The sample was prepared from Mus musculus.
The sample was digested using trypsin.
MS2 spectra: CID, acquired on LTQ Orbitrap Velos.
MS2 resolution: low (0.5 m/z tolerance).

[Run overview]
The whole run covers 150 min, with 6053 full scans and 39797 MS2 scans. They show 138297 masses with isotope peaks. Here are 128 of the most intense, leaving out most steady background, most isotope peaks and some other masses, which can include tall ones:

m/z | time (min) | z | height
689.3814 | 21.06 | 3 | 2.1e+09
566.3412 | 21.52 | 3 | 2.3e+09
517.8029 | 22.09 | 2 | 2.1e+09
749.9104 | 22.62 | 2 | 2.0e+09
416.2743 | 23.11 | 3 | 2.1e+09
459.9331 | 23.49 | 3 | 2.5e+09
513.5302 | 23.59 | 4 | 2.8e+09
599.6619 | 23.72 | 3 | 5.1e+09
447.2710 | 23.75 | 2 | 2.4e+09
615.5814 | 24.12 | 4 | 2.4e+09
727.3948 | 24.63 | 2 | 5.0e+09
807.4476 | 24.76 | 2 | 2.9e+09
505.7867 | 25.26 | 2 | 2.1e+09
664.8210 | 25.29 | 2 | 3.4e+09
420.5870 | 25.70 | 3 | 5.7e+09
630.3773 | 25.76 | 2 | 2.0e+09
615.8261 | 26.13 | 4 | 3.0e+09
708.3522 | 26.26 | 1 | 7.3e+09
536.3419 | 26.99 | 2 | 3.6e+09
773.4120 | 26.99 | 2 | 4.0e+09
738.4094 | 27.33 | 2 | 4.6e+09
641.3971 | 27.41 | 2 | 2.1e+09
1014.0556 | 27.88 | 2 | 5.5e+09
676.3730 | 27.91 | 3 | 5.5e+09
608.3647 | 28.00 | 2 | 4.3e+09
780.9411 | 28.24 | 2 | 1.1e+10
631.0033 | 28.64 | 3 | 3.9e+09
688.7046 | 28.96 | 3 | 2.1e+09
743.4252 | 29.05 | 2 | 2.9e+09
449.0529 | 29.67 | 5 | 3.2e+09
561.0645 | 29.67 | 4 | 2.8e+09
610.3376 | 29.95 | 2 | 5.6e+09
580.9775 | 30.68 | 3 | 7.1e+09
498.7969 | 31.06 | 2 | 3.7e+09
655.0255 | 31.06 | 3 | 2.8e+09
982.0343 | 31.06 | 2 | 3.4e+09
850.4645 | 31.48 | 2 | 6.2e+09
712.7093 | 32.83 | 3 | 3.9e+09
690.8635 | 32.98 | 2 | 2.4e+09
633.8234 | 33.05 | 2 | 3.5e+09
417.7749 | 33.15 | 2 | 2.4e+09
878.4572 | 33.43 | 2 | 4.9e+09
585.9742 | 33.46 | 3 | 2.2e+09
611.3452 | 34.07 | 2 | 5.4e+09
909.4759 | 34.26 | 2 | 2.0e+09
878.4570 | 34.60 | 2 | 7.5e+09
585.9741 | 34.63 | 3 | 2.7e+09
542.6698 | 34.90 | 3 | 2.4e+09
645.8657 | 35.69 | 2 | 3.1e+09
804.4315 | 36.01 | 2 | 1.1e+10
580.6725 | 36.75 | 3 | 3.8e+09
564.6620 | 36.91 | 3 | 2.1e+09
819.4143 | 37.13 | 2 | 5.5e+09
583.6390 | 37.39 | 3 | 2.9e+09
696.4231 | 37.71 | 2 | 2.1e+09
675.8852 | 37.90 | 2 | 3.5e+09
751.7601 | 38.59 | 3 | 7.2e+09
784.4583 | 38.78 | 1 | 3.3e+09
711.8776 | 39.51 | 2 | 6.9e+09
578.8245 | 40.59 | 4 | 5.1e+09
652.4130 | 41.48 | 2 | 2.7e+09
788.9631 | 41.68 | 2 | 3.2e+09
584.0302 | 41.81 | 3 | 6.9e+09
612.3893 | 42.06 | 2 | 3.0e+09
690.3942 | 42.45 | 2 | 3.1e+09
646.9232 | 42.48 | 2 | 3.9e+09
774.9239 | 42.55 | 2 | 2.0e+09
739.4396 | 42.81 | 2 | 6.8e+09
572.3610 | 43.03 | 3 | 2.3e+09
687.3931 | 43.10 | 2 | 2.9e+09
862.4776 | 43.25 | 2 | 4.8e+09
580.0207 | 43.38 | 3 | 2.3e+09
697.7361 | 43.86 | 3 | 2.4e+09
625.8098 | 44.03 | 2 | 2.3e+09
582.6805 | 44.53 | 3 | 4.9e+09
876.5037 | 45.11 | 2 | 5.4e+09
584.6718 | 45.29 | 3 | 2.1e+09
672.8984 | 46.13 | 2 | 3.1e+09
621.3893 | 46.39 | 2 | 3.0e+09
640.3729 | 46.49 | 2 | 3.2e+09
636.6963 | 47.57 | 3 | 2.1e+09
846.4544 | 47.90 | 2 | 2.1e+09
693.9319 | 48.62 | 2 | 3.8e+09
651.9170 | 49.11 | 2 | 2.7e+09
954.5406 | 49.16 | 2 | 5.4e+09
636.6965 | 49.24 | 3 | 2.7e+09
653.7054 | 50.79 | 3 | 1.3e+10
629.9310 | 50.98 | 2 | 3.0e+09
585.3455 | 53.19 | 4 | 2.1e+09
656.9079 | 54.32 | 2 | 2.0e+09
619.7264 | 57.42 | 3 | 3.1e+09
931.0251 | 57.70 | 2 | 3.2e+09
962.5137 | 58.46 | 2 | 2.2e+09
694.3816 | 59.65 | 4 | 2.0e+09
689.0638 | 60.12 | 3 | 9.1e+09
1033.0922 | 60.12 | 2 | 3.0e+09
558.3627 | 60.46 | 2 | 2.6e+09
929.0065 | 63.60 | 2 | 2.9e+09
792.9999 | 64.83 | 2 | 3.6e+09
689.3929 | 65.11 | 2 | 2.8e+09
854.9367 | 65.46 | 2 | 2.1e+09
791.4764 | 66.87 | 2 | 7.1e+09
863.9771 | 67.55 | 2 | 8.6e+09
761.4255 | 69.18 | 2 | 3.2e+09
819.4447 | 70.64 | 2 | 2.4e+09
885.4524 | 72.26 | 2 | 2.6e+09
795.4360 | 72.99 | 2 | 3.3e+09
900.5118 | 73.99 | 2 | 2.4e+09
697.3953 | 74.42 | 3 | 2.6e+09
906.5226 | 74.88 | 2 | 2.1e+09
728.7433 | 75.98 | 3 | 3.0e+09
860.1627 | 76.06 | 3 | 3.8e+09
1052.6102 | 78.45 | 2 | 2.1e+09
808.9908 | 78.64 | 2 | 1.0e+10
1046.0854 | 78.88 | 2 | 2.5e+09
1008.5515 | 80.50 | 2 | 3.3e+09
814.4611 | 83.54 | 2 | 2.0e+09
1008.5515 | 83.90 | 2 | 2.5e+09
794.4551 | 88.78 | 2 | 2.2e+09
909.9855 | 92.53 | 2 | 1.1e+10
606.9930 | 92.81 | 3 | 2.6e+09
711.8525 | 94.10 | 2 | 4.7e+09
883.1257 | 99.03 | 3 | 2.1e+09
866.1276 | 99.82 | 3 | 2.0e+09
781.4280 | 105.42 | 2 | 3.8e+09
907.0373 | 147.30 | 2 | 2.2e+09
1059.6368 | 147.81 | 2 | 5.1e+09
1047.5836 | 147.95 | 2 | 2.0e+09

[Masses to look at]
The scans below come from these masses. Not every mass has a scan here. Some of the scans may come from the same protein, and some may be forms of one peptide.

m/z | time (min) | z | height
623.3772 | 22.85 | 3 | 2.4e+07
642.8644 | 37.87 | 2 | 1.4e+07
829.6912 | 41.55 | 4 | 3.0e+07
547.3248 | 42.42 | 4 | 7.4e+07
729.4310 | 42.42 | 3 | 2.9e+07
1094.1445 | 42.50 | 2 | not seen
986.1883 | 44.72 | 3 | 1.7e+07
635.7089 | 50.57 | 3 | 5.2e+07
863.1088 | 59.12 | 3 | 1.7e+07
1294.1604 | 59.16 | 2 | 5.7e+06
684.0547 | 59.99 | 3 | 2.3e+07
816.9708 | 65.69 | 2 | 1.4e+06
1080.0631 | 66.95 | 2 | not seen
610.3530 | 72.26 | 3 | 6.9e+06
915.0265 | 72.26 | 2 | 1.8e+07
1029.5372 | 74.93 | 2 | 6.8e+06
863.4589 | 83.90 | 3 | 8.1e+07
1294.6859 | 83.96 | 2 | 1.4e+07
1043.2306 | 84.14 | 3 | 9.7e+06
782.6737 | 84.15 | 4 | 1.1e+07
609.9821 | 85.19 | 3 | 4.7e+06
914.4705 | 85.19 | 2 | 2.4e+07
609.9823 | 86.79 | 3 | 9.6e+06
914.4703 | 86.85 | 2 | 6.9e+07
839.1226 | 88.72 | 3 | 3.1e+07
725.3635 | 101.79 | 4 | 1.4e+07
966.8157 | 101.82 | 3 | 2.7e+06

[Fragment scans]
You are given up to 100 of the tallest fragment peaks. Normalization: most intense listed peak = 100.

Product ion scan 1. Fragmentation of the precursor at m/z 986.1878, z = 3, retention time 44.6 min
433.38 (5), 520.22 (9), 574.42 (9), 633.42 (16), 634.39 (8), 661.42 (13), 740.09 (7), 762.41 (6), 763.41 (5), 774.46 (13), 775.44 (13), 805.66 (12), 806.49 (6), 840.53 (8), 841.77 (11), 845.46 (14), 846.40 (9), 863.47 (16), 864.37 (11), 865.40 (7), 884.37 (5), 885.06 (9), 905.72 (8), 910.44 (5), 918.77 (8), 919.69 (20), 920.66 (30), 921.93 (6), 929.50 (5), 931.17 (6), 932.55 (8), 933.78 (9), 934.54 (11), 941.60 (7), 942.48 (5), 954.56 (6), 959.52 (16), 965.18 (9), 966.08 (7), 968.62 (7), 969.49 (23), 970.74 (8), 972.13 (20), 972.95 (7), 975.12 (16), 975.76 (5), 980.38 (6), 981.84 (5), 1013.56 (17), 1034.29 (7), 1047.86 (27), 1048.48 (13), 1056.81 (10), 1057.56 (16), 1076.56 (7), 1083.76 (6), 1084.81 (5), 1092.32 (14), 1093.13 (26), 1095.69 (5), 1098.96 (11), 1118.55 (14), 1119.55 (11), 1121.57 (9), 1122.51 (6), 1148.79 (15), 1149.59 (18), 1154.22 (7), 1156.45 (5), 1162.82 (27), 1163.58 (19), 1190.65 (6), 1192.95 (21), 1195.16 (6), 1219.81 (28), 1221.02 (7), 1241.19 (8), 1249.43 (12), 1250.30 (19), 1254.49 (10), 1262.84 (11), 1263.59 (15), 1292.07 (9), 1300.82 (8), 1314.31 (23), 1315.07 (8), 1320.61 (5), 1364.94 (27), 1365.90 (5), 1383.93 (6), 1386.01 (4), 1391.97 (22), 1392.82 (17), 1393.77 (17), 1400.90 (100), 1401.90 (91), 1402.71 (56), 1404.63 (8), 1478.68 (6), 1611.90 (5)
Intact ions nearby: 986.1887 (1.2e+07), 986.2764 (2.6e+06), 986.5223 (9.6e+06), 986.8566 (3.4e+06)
Matched peaks:
433.38: y2
520.22: y3
633.42: y4
762.41: y5
863.47: y6
1121.57: y8
805.66: y10 2+
1056.81: y16 2+
1092.32: y17 2+
1148.79: y18 2+
1249.43: y20 2+
574.42: b3
661.42: b4
774.46: b5
845.46: b6
932.55: b7
1118.55: b9
1478.68: b13
918.77: b14 2+
1162.82: b18 2+
1262.84: b20 2+
1047.86: b16 2+ or y16-H2O 2+
980.38: p-H2O 3+
634.39: y4 isotope
846.40: b6 isotope
864.37: y6 isotope
1119.55: b9 isotope
1122.51: y8 isotope
Candidate: [TMT6plex]-TENSLASGEASAMK[TMT6plex]EETELSGK[TMT6plex] (prob. 0.99)

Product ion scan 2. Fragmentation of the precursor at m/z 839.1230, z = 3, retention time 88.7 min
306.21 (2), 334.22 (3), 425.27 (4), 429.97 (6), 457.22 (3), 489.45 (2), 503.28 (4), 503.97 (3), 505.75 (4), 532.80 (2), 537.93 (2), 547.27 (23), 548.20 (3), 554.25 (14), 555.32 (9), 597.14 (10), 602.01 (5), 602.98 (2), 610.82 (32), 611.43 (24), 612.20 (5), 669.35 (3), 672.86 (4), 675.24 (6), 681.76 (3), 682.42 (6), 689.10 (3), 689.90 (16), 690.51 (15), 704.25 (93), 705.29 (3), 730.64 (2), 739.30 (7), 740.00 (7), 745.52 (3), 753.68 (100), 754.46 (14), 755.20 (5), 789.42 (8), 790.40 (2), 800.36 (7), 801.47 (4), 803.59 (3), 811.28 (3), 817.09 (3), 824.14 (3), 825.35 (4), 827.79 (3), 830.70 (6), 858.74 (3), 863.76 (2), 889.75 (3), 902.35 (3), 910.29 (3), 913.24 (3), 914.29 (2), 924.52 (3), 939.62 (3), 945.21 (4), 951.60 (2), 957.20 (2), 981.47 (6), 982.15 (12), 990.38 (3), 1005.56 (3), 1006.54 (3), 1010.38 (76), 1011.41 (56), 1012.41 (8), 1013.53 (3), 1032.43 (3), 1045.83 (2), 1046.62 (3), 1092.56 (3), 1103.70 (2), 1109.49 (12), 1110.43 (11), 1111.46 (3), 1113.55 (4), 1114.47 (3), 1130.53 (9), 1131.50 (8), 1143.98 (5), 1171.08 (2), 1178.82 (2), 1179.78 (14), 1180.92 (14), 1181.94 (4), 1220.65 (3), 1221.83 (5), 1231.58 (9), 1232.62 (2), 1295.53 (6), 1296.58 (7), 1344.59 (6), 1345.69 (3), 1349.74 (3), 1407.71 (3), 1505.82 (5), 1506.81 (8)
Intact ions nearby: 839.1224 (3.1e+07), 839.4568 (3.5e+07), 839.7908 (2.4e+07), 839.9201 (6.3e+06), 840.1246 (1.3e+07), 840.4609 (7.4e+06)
Matched peaks:
425.27: y3
554.25: y4
669.35: y5
800.36: y6
913.24: y7
1010.38: y8
505.75: y8 2+
1109.49: y9
1295.53: y10
1005.56: b5
1220.65: b7
610.82: b7 2+
704.25: b8 2+
1505.82: b9
753.68: b9 2+
801.47: y6 isotope
1011.41: y8 isotope
Candidate: [TMT6plex]-GK[TMT6plex]ITFSQWVPLMDESYR (prob. 0.99)

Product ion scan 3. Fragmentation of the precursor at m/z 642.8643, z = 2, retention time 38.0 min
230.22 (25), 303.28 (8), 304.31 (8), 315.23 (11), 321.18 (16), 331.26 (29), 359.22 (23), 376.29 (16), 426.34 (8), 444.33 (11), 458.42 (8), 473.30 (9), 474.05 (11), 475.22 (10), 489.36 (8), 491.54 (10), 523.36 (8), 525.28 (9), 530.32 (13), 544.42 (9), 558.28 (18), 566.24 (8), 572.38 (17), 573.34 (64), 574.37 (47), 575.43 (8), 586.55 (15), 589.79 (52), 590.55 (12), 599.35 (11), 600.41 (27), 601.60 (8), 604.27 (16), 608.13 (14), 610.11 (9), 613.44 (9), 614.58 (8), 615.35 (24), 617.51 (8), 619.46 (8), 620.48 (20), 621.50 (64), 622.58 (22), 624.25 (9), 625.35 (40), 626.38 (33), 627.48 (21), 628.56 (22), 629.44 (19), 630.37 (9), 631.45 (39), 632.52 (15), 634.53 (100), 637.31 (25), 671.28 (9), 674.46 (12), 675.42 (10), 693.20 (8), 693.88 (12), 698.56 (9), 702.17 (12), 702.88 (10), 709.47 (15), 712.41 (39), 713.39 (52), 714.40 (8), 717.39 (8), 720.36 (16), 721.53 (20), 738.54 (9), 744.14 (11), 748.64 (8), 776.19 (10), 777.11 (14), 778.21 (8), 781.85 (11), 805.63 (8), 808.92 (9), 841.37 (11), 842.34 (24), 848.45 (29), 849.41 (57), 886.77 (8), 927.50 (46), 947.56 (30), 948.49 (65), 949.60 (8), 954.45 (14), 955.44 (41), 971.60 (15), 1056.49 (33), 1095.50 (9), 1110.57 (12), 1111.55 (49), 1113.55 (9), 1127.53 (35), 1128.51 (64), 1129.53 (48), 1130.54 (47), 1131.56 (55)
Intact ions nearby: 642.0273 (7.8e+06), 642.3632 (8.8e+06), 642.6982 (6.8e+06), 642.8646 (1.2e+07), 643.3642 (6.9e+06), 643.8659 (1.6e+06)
Matched peaks:
712.41: y5
841.37: y6
954.45: y7
331.26: b1
444.33: b2
573.34: b3
720.36: b4
848.45: b5
947.56: b6
1110.57: b7
321.18: y2-NH3
426.34: b2-H2O
303.28: a1
Candidate: [TMT6plex]-TLEFQVYR (prob. 0.90)

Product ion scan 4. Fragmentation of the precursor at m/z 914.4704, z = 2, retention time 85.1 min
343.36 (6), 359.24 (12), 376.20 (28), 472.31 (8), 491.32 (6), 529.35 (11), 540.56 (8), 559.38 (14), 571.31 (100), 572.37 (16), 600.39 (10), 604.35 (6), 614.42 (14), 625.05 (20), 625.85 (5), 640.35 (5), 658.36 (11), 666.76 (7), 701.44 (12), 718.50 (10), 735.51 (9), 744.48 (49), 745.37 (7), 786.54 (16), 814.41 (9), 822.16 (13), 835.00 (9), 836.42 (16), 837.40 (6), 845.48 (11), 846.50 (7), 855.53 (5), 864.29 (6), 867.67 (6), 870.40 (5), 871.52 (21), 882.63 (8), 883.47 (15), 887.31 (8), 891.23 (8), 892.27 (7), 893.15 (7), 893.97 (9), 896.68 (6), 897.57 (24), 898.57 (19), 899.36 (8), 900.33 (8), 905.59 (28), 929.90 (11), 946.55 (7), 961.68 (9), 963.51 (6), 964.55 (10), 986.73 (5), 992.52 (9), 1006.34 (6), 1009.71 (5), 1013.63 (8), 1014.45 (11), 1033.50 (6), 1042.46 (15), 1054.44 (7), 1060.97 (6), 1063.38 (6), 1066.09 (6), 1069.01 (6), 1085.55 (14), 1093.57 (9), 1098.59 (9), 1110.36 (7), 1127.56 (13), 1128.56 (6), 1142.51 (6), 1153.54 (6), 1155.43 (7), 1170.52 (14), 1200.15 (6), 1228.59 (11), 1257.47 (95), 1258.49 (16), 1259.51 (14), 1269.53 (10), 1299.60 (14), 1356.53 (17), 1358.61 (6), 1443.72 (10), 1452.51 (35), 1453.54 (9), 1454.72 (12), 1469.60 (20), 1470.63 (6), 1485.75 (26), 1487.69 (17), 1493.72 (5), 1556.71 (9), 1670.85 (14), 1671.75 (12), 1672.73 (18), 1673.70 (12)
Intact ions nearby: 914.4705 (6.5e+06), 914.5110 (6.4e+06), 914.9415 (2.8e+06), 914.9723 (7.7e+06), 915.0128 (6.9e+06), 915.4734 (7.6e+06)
Matched peaks:
571.31: y4
814.41: y7
1042.46: y8
1170.52: y9
1269.53: y10
1356.53: y11
1469.60: y12
735.51: y12 2+
359.24: b1
472.31: b2
559.38: b3
658.36: b4
786.54: b5
1014.45: b6
1085.55: b7
1142.51: b8
1257.47: b9
1443.72: b10
1556.71: b11
1153.54: y9-NH3
640.35: b4-H2O
905.59: p-H2O 2+
572.37: y4 isotope
1258.49: b9 isotope
1470.63: y12 isotope
Candidate: [TMT6plex]-ELSVQC[Nethylmaleimide]AGDWLPR (prob. 0.99)

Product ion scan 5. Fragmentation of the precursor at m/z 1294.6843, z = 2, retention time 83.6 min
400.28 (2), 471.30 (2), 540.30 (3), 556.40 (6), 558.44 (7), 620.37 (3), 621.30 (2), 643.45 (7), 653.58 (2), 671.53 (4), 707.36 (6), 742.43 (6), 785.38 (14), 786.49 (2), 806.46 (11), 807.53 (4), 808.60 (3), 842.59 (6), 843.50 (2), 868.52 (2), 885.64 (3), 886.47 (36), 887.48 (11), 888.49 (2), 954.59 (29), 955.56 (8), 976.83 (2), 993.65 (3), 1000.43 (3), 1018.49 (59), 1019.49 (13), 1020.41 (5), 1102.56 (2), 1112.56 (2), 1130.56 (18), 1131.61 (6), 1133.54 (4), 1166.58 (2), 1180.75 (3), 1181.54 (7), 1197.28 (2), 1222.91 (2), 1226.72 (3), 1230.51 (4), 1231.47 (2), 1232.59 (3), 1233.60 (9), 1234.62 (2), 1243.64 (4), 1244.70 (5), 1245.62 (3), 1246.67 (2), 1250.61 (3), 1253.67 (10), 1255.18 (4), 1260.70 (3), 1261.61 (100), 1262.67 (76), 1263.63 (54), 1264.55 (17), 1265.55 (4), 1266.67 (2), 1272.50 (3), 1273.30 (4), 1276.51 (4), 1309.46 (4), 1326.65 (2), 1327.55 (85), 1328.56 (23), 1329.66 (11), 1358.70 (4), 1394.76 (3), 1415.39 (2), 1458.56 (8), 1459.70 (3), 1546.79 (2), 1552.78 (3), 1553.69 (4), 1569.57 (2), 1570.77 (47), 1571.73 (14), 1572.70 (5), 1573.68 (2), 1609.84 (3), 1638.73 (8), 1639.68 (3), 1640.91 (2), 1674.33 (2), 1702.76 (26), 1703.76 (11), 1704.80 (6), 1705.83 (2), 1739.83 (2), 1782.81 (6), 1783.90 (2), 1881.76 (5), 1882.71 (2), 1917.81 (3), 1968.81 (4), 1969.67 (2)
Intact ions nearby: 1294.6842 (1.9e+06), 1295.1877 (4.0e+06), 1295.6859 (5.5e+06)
Matched peaks:
620.37: y3
707.36: y4
806.46: y5
1018.49: y7
1133.54: y8
1230.51: y9
1327.55: y10
1458.56: y11
1702.76: y13
1917.81: y15
400.28: b2
471.30: b3
785.38: b6
886.47: b7
1130.56: b9
1261.61: b10
1358.70: b11
1570.77: b13
1782.81: b15
1881.76: b16
1968.81: b17
1000.43: y7-H2O
540.30: b4-H2O
868.52: b7-H2O
1112.56: b9-H2O
1243.64: b10-H2O
1552.78: b13-H2O
1553.69: b13-NH3
643.45: a5
1102.56: a9
1233.60: a10
786.49: b6 isotope
807.53: y5 isotope
887.48: b7 isotope
1019.49: y7 isotope
1131.61: b9 isotope
1231.47: y9 isotope
1262.67: b10 isotope
1328.56: y10 isotope
1459.70: y11 isotope
1571.73: b13 isotope
1703.76: y13 isotope
1783.90: b15 isotope
1882.71: b16 isotope
1969.67: b17 isotope
Candidate: [TMT6plex]-AVASLNTPFMPPDPDVSPM[Oxidation]K[TMT6plex] (prob. 0.99)

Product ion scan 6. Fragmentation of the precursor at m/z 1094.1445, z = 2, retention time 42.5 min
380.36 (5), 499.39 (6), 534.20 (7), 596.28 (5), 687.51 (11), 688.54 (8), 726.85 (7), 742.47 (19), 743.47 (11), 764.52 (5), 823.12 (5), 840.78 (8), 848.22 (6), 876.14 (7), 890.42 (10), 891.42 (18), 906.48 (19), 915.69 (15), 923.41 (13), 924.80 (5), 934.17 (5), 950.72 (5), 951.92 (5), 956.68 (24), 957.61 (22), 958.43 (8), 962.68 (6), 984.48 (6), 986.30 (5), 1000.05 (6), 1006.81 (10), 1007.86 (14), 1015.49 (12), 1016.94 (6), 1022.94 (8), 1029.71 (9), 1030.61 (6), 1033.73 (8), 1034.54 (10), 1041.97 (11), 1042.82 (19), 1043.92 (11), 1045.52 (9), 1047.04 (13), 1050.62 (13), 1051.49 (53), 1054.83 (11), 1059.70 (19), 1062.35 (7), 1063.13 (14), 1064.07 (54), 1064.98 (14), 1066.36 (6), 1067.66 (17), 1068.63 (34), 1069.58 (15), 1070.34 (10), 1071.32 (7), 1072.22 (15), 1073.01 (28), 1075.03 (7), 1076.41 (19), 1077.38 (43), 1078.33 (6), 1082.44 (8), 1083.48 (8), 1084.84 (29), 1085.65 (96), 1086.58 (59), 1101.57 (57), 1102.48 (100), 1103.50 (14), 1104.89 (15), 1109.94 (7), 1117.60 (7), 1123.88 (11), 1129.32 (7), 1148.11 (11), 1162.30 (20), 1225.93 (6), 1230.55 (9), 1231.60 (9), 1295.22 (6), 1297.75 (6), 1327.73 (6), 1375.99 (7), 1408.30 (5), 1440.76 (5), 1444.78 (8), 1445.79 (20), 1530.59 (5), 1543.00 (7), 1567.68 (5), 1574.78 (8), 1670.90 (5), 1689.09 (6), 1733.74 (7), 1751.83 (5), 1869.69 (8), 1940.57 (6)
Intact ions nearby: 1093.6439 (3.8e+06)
Matched peaks:
687.51: y4
956.68: y6
1085.65: y7
1297.75: y9
1444.78: y10
499.39: b2
742.47: b4
1101.57: b7
1230.55: b8
1067.66: y7-H2O
1068.63: y7-NH3
1670.90: y12-NH3
596.28: b3-NH3
1083.48: b7-H2O
1084.84: p-H2O 2+
743.47: b4 isotope
1069.58: y7-NH3 isotope
1086.58: y7 isotope
Candidate: [TMT6plex]-LRNEFPDERIPTLK[TMT6plex] with an M+1 precursor (prob. 0.99)

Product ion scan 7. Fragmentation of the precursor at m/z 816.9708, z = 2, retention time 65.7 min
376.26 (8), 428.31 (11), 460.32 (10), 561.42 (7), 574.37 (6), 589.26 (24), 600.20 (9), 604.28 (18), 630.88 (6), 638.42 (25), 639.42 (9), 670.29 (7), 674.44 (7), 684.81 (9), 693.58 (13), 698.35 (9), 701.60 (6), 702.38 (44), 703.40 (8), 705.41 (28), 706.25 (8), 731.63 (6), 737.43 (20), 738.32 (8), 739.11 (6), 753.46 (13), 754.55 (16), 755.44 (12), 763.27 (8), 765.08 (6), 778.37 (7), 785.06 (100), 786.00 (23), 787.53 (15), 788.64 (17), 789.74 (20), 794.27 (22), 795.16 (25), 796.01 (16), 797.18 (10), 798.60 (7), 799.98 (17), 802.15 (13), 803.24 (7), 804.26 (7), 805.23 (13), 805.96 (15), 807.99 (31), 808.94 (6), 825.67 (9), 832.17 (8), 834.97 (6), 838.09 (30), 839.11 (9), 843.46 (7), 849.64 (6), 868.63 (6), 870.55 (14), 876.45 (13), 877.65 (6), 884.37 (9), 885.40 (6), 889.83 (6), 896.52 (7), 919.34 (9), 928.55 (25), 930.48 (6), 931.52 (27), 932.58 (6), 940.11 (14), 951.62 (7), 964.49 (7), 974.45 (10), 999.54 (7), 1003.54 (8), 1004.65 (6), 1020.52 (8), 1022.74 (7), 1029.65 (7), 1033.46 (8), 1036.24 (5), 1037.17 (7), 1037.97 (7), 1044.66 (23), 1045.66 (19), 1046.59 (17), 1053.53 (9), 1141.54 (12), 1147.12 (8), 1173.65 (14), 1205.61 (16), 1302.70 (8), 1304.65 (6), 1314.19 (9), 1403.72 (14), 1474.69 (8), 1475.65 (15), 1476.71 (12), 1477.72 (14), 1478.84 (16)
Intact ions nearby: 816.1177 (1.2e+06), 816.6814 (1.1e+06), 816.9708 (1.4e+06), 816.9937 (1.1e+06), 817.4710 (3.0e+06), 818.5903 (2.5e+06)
Matched peaks:
376.26: y1
604.28: y2
705.41: y3
931.52: y5
1044.66: y6
1173.65: y7
1302.70: y8
460.32: b2
589.26: b3
702.38: b4
928.55: b6
1029.65: b7
561.42: a3
674.44: a4
807.99: p-H2O 2+
703.40: b4 isotope
706.25: y3 isotope
932.58: y5 isotope
1045.66: y6 isotope
Candidate: [TMT6plex]-TEELLLTC[Nethylmaleimide]K[TMT6plex] (prob. 0.99)

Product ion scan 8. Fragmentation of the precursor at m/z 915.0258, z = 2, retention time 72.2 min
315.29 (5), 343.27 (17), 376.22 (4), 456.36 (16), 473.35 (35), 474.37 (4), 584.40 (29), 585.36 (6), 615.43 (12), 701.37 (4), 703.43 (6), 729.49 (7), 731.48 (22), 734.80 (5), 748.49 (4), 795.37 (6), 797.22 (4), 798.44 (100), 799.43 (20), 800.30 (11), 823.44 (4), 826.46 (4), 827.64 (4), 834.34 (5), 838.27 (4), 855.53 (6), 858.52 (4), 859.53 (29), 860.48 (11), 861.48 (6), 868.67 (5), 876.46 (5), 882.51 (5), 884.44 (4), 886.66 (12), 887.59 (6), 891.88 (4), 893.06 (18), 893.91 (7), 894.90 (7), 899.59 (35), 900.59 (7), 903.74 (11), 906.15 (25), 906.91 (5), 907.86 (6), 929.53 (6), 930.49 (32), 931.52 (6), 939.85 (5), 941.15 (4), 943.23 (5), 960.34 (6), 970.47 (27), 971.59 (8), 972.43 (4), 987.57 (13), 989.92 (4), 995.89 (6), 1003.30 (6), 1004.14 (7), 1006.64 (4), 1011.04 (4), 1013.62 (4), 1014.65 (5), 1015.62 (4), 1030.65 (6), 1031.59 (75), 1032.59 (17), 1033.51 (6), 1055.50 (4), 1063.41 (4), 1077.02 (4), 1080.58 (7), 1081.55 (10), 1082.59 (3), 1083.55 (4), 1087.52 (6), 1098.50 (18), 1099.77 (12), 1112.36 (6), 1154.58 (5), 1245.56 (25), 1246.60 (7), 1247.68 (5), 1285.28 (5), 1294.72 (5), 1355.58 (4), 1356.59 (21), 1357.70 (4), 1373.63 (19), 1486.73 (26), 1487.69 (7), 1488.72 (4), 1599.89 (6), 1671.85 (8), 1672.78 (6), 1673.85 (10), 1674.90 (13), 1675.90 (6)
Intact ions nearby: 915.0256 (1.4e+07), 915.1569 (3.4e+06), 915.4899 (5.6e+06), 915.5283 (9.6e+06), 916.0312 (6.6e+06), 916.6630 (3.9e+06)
Matched peaks:
376.22: y1
473.35: y2
701.37: y3
798.44: y4
899.59: y5
970.47: y6
1098.50: y7
1245.56: y8
1373.63: y9
1486.73: y10
343.27: b1
456.36: b2
584.40: b3
731.48: b4
859.53: b5
930.49: b6
1031.59: b7
882.51: y5-NH3
1080.58: y7-H2O
1081.55: y7-NH3
1013.62: b7-H2O
1014.65: b7-NH3
315.29: a1
703.43: a4
1356.59: b9 or y9-NH3
906.15: p-H2O 2+
474.37: y2 isotope
585.36: b3 isotope
799.43: y4 isotope
860.48: b5 isotope
900.59: y5 isotope
931.52: b6 isotope
971.59: y6 isotope
1015.62: b7-NH3 isotope
1032.59: b7 isotope
1082.59: y7-NH3 isotope
1246.60: y8 isotope
1487.69: y10 isotope
Candidate: [TMT6plex]-IIQFQATPC[Nethylmaleimide]PK[TMT6plex] (prob. 0.99)

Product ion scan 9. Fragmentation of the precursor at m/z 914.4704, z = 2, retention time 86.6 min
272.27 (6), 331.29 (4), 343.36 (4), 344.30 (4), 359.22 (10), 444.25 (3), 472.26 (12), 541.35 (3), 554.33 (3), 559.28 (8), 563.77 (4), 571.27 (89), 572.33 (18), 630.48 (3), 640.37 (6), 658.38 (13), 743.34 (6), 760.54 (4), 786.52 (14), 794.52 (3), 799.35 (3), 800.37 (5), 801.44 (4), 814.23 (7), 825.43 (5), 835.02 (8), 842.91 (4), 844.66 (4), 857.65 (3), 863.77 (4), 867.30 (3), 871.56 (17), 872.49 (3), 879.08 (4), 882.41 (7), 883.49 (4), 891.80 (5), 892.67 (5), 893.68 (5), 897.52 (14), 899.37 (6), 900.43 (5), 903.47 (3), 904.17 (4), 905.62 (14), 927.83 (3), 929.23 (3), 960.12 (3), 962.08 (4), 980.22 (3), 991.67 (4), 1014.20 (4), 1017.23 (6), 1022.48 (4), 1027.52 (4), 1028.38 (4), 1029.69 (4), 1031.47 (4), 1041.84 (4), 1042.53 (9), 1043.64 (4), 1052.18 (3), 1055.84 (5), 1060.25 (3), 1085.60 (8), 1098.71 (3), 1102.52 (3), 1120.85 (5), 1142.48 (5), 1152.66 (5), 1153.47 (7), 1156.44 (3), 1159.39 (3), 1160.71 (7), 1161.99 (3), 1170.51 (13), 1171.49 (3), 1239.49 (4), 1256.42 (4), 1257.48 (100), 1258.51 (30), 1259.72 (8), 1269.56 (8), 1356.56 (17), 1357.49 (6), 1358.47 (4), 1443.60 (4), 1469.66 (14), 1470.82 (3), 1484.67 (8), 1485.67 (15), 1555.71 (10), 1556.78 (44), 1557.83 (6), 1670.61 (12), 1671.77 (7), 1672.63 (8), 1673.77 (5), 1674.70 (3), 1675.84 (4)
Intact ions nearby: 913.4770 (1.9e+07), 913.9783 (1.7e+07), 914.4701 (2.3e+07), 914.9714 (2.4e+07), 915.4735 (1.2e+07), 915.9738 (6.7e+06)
Same precursor as scan 4, but 2 min later. Recurring here: scan 4's b10, b11, y4, y8, y9, y10, y11 and y12.
Matched peaks:
272.27: y2
571.27: y4
743.34: y6
1042.53: y8
1170.51: y9
1269.56: y10
1356.56: y11
1469.66: y12
359.22: b1
472.26: b2
559.28: b3
658.38: b4
786.52: b5
1085.60: b7
1142.48: b8
1257.48: b9
1443.60: b10
1556.78: b11
554.33: y4-NH3
1153.47: y9-NH3
541.35: b3-H2O
640.37: b4-H2O
1239.49: b9-H2O
444.25: a2
905.62: p-H2O 2+
572.33: y4 isotope
1043.64: y8 isotope
1171.49: y9 isotope
1258.51: b9 isotope
1357.49: y11 isotope
1470.82: y12 isotope
1557.83: b11 isotope
Candidate: [TMT6plex]-ELSVQC[Nethylmaleimide]AGDWLPR (prob. 0.99)

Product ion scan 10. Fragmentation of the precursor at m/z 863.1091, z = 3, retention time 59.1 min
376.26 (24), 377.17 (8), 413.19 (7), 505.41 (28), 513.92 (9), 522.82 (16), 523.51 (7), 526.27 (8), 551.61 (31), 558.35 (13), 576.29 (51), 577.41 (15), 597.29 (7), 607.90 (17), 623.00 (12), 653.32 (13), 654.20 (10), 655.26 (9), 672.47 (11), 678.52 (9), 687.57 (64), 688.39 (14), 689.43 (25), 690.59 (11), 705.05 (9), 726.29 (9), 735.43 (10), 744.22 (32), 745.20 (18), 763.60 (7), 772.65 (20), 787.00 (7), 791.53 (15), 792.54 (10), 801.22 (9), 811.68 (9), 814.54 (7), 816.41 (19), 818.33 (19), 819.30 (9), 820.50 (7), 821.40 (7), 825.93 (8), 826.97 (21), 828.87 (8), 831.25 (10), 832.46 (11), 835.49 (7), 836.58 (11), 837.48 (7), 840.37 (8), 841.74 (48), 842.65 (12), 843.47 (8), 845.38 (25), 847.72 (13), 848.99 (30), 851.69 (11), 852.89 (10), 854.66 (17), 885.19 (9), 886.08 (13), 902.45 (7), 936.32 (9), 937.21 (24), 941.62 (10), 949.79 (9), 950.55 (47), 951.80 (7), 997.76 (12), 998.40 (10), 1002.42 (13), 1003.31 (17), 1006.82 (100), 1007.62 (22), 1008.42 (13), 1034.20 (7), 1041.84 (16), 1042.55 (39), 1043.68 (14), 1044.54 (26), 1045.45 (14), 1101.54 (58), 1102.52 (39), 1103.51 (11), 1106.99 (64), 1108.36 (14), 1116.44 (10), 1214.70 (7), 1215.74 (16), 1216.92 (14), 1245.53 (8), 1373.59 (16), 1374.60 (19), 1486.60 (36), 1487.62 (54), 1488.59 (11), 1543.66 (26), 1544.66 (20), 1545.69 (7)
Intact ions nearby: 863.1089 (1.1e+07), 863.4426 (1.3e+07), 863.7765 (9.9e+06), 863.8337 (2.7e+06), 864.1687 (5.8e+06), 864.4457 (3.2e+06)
Matched peaks:
376.26: y1
505.41: y2
576.29: y3
689.43: y4
818.33: y5
1044.54: y7
522.82: y7 2+
1101.54: y8
1214.70: y9
607.90: y9 2+
672.47: y10 2+
653.32: b3
816.41: b4
1002.42: b6
1116.44: b7
1373.59: b9
687.57: b9 2+
1486.60: b10
744.22: b10 2+
1543.66: b11
772.65: b11 2+
1006.82: b15 2+
1106.99: b17 2+
848.99: y13-H2O 2+
845.38: a5
577.41: y3 isotope
690.59: y4 isotope
819.30: y5 isotope
1045.45: y7 isotope
1102.52: y8 isotope
1544.66: b11 isotope
Candidate: [TMT6plex]-M[Oxidation]LYYGENQELGPEEIAEK[TMT6plex] (prob. 0.99)

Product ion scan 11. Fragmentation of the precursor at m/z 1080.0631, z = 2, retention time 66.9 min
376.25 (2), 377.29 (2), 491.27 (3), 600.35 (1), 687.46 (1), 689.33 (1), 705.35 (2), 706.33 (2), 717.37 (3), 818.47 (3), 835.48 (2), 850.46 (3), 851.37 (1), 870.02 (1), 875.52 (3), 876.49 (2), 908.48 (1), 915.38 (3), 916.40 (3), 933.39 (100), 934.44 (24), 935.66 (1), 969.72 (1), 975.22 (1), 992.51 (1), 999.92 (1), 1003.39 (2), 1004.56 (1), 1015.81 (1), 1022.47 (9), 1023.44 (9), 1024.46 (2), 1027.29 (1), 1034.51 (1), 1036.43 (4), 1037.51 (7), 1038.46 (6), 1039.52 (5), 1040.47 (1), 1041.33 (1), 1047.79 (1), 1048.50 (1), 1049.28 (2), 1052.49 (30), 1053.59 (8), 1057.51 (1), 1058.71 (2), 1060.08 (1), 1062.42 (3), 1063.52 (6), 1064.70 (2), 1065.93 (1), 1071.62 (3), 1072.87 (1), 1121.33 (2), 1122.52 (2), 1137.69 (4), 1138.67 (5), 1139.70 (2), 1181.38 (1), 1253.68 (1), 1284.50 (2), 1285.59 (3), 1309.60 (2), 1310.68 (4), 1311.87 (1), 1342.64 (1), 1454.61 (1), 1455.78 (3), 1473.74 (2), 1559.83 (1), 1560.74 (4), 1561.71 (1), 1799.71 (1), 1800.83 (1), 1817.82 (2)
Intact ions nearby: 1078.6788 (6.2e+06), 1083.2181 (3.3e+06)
Matched peaks:
705.35: y3
818.47: y4
875.52: y5
1137.69: y7
850.46: b5
1022.47: b7
1455.78: y10-NH3
851.37: b5 isotope
876.49: y5 isotope
Candidate: [TMT6plex]-IQESYGDVYGIC[Nethylmaleimide]TK[TMT6plex] (prob. 0.90)

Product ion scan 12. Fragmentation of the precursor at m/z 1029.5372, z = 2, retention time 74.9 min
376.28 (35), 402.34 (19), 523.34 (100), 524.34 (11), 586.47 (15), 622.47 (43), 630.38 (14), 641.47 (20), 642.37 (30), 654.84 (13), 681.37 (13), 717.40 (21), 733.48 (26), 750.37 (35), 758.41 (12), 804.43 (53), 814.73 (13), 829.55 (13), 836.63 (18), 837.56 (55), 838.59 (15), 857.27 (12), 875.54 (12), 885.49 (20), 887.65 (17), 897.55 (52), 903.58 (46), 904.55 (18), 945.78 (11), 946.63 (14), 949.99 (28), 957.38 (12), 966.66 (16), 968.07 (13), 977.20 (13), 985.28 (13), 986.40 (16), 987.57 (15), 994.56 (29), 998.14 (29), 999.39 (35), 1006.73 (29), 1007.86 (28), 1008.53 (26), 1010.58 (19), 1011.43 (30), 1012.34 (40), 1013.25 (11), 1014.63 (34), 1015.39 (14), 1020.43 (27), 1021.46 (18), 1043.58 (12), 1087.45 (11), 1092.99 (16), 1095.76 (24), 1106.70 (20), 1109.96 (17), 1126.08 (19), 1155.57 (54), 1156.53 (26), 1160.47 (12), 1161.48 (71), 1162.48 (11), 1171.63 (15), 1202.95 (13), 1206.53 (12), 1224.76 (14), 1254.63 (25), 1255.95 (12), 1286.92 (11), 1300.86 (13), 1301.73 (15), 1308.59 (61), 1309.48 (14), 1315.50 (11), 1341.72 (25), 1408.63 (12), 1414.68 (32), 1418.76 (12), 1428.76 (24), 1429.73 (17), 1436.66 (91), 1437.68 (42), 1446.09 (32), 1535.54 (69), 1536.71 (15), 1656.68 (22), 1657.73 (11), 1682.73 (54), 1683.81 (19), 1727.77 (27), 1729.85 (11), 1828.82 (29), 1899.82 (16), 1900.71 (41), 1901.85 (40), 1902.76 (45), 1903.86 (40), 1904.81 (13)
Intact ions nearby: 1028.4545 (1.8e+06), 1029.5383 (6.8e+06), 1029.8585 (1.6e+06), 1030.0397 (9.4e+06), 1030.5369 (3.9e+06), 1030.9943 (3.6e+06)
Matched peaks:
376.28: y1
523.34: y2
622.47: y3
750.37: y4
897.55: y5
1155.57: y7
1254.63: y8
1341.72: y9
1428.76: y10
1656.68: y11
1727.77: y12
402.34: b2
630.38: b3
717.40: b4
804.43: b5
903.58: b6
1161.48: b8
1308.59: b9
1436.66: b10
1682.73: b12
733.48: y4-NH3
1008.53: y6-H2O
885.49: b6-H2O
1408.63: a10
1020.43: p-H2O 2+
524.34: y2 isotope
904.55: b6 isotope
1156.53: y7 isotope
1162.48: b8 isotope
1309.48: b9 isotope
1429.73: y10 isotope
1437.68: b10 isotope
1657.73: y11 isotope
1683.81: b12 isotope
Candidate: [TMT6plex]-TAC[Nethylmaleimide]SSVEEFQVFK[TMT6plex] (prob. 0.99)

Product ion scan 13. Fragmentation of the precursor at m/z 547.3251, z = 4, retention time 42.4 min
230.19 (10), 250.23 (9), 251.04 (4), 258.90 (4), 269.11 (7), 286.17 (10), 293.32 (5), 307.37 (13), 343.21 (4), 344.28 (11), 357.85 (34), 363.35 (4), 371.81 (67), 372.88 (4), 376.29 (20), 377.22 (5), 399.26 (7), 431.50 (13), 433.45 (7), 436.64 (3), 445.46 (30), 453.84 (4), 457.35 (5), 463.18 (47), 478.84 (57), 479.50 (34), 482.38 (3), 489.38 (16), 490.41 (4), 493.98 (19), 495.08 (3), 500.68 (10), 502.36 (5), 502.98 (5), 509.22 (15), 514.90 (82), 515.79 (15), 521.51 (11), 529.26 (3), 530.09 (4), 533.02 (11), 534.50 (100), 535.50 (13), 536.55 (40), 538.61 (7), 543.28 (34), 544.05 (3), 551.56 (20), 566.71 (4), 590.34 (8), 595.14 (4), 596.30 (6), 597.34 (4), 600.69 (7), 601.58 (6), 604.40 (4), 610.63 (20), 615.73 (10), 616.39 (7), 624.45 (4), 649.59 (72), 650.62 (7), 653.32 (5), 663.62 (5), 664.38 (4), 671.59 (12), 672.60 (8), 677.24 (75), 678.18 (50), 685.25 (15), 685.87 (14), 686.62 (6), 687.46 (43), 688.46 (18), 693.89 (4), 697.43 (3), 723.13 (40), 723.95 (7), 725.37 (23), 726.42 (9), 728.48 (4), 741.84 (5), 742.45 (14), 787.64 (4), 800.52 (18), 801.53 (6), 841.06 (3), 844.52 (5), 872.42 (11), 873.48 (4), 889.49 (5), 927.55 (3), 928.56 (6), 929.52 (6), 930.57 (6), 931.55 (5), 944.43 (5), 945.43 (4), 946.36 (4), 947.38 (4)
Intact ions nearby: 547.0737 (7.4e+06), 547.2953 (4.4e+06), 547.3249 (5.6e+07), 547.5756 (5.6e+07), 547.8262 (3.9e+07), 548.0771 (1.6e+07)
Matched peaks:
376.29: y1
489.38: y2
590.34: y3
687.46: y4
344.28: y4 2+
800.52: y5
478.84: y6 2+
649.59: y9 2+
723.13: y10 2+
343.21: b1
250.23: b2 2+
307.37: b3 2+
742.45: b4
371.81: b4 2+
889.49: b5
445.46: b5 2+
493.98: b6 2+
551.56: b7 2+
463.18: b9 3+
725.37: b4-NH3
872.42: b5-NH3
615.73: b8 2+ or y13 3+
377.22: y1 isotope
490.41: y2 isotope
688.46: y4 isotope
726.42: b4-NH3 isotope
801.53: y5 isotope
873.48: b5-NH3 isotope
Candidate: [TMT6plex]-LRNEFPDERIPTLK[TMT6plex] (prob. 0.99)

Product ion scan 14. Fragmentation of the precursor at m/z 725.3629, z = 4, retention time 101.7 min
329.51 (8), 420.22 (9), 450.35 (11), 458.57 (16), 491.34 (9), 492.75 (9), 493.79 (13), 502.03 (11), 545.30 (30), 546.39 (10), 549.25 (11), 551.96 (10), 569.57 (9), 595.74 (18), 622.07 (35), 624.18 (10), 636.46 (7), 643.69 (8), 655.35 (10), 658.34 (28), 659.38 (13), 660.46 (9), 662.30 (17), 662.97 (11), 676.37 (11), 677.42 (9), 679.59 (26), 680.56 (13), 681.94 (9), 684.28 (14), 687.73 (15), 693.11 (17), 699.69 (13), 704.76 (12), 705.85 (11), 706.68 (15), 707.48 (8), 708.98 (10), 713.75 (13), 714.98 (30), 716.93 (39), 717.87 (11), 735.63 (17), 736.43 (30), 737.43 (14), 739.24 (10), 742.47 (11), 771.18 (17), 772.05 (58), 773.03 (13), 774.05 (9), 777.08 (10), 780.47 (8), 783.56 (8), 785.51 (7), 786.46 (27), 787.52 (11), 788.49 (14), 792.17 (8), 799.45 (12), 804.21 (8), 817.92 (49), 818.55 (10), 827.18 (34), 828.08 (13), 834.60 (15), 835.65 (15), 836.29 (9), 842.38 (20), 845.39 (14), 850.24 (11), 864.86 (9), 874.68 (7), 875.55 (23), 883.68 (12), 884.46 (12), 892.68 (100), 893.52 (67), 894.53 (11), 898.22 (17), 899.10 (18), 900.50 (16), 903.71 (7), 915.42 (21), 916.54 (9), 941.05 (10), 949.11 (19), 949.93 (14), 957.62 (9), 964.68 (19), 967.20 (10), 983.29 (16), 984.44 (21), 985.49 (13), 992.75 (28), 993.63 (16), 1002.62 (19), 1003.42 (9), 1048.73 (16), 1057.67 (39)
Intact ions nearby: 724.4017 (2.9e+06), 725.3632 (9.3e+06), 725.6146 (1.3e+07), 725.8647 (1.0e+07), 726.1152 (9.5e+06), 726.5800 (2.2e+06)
Matched peaks:
420.22: y3
850.24: y7
622.07: y10 2+
892.68: y15 2+
949.11: y16 2+
992.75: y17 2+
785.51: y20 3+
545.30: b3
658.34: b4
786.46: b5
915.42: b6
1002.62: b7
714.98: b11 2+
827.18: b20 3+
546.39: b3 isotope
659.38: b4 isotope
787.52: b5 isotope
916.54: b6 isotope
1003.42: b7 isotope
Candidate: [TMT6plex]-LSDLQESINQALDHVRDAEDMNR (prob. 0.99)

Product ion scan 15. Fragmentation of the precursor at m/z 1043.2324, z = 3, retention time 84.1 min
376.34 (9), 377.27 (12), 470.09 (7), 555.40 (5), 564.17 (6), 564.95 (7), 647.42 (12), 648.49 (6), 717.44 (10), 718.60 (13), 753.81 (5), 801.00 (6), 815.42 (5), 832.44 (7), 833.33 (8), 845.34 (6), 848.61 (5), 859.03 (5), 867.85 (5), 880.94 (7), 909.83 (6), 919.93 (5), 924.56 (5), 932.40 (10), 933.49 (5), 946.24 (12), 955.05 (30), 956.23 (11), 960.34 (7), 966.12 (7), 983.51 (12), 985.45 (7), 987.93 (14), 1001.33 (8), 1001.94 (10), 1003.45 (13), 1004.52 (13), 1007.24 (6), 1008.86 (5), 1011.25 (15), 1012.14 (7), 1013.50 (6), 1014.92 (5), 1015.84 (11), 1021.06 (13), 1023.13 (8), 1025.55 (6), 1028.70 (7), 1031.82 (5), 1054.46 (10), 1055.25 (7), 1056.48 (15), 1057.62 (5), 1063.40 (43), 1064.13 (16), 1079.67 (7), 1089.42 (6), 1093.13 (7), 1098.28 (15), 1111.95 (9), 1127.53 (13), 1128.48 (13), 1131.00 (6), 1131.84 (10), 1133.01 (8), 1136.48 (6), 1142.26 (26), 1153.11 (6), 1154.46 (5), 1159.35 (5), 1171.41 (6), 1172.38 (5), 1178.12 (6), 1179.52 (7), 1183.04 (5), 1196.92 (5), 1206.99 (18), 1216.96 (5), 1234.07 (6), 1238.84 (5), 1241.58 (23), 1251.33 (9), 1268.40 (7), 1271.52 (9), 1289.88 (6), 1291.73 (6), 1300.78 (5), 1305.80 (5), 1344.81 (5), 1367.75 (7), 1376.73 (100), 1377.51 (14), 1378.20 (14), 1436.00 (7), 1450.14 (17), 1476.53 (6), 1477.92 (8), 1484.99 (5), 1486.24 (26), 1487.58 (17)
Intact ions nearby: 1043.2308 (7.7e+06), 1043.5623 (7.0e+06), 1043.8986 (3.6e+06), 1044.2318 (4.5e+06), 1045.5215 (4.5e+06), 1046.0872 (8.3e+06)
Matched peaks:
376.34: y1
647.42: y4
1127.53: y9
966.12: y16 2+
1063.40: y18 2+
1142.26: y20 2+
1206.99: y21 2+
1271.52: y22 2+
377.27: b1
845.34: b5
932.40: b6
1003.45: b7
1098.28: b18 2+
1241.58: b21 2+
1305.80: b22 2+
648.49: y4 isotope
Candidate: [TMT6plex]-FPLEESAPPGPRPLPWPPGNDEAAK[TMT6plex] (prob. 0.99)

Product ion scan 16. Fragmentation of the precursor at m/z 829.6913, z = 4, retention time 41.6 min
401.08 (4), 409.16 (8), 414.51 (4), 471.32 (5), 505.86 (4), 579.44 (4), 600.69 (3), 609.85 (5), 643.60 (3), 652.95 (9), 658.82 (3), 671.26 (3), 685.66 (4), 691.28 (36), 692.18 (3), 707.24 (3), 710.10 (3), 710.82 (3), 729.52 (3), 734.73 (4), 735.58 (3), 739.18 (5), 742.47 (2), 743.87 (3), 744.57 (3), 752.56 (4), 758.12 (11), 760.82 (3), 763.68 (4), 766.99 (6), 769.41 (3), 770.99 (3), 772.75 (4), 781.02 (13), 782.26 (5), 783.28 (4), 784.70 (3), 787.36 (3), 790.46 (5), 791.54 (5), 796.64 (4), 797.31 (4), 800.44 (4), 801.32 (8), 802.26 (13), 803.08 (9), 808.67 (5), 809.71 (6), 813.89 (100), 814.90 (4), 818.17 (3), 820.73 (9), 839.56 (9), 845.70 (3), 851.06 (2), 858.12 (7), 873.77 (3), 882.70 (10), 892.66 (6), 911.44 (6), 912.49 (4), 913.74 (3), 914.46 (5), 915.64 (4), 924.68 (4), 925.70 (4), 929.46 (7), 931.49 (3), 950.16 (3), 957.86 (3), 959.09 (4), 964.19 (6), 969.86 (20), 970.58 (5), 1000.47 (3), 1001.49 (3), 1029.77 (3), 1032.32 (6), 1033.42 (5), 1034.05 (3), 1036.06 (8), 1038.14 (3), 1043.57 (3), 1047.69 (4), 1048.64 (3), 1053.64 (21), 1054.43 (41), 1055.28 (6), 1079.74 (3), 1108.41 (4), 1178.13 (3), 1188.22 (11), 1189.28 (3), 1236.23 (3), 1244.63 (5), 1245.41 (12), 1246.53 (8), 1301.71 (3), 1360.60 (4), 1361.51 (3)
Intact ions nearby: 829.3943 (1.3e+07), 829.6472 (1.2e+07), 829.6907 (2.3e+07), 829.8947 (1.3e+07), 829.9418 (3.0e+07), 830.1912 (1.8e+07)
Matched peaks:
409.16: y3
671.26: y5
929.46: y7
1245.41: y11
1360.60: y12
758.12: b7 2+
652.95: b11 3+
691.28: b12 3+
839.56: b17 3+
882.70: b18 3+
1188.22: y19 2+ or y10
1246.53: y11 isotope
1361.51: y12 isotope
Candidate: [TMT6plex]-K[TMT6plex]QLISEK[TMT6plex]PSQEDGSTAEEFDSFR (prob. 0.99)

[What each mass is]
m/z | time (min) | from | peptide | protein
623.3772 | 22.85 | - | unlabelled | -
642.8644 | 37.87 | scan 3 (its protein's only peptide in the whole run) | [TMT6plex]-TLEFQVYR | Tmem131 (rests on one peptide)
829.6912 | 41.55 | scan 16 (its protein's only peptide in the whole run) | [TMT6plex]-K[TMT6plex]QLISEK[TMT6plex]PSQEDGSTAEEFDSFR | Camlg (rests on one peptide)
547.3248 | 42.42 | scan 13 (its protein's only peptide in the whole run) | [TMT6plex]-LRNEFPDERIPTLK[TMT6plex] | Gde1 (rests on one peptide)
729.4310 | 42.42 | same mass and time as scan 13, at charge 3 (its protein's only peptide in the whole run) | [TMT6plex]-LRNEFPDERIPTLK[TMT6plex] | Gde1 (rests on one peptide)
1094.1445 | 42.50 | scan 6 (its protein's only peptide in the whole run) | [TMT6plex]-LRNEFPDERIPTLK[TMT6plex] with an M+1 precursor | Gde1 (rests on one peptide)
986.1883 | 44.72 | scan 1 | [TMT6plex]-TENSLASGEASAMK[TMT6plex]EETELSGK[TMT6plex] | Sart3
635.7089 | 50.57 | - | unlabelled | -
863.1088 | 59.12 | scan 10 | [TMT6plex]-M[Oxidation]LYYGENQELGPEEIAEK[TMT6plex] | Lama4
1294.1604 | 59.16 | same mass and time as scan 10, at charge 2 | [TMT6plex]-M[Oxidation]LYYGENQELGPEEIAEK[TMT6plex] | Lama4
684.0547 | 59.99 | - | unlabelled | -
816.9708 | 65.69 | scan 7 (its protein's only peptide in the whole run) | [TMT6plex]-TEELLLTC[Nethylmaleimide]K[TMT6plex] | Rpusd4 (rests on one peptide)
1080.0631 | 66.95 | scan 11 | [TMT6plex]-IQESYGDVYGIC[Nethylmaleimide]TK[TMT6plex] | Atp2b1
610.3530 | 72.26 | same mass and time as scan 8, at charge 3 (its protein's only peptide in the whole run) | [TMT6plex]-IIQFQATPC[Nethylmaleimide]PK[TMT6plex] | Rbpj (rests on one peptide)
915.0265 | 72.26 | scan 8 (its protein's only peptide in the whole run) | [TMT6plex]-IIQFQATPC[Nethylmaleimide]PK[TMT6plex] | Rbpj (rests on one peptide)
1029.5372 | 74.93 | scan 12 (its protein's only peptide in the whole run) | [TMT6plex]-TAC[Nethylmaleimide]SSVEEFQVFK[TMT6plex] | Mterf4 (rests on one peptide)
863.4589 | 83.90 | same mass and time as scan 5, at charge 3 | [TMT6plex]-AVASLNTPFMPPDPDVSPM[Oxidation]K[TMT6plex] | Ephx2
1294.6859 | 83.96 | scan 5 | [TMT6plex]-AVASLNTPFMPPDPDVSPM[Oxidation]K[TMT6plex] | Ephx2
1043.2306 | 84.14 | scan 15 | [TMT6plex]-FPLEESAPPGPRPLPWPPGNDEAAK[TMT6plex] | Prrc2a
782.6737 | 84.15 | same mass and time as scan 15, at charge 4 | [TMT6plex]-FPLEESAPPGPRPLPWPPGNDEAAK[TMT6plex] | Prrc2a
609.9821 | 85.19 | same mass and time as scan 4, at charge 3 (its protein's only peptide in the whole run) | [TMT6plex]-ELSVQC[Nethylmaleimide]AGDWLPR | Alg2 (rests on one peptide)
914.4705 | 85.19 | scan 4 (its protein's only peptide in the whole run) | [TMT6plex]-ELSVQC[Nethylmaleimide]AGDWLPR | Alg2 (rests on one peptide)
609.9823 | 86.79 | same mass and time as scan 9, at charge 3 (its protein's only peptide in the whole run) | [TMT6plex]-ELSVQC[Nethylmaleimide]AGDWLPR | Alg2 (rests on one peptide)
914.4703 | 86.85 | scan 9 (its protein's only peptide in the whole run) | [TMT6plex]-ELSVQC[Nethylmaleimide]AGDWLPR | Alg2 (rests on one peptide)
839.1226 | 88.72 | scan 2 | [TMT6plex]-GK[TMT6plex]ITFSQWVPLMDESYR | Ephx2
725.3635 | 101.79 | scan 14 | [TMT6plex]-LSDLQESINQALDHVRDAEDMNR | Lama4
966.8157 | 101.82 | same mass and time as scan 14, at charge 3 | [TMT6plex]-LSDLQESINQALDHVRDAEDMNR | Lama4

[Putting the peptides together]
- Scans 2 and 5: 2 peptides of Bifunctional epoxide hydrolase 2 (Ephx2, P34914). These scans cover residues 56-72 and 352-371 of its 554 residues.
- Scans 10 and 14: 2 peptides of Laminin subunit alpha-4 (Lama4, P97927). These scans cover residues 395-412 and 478-500 of its 1816 residues.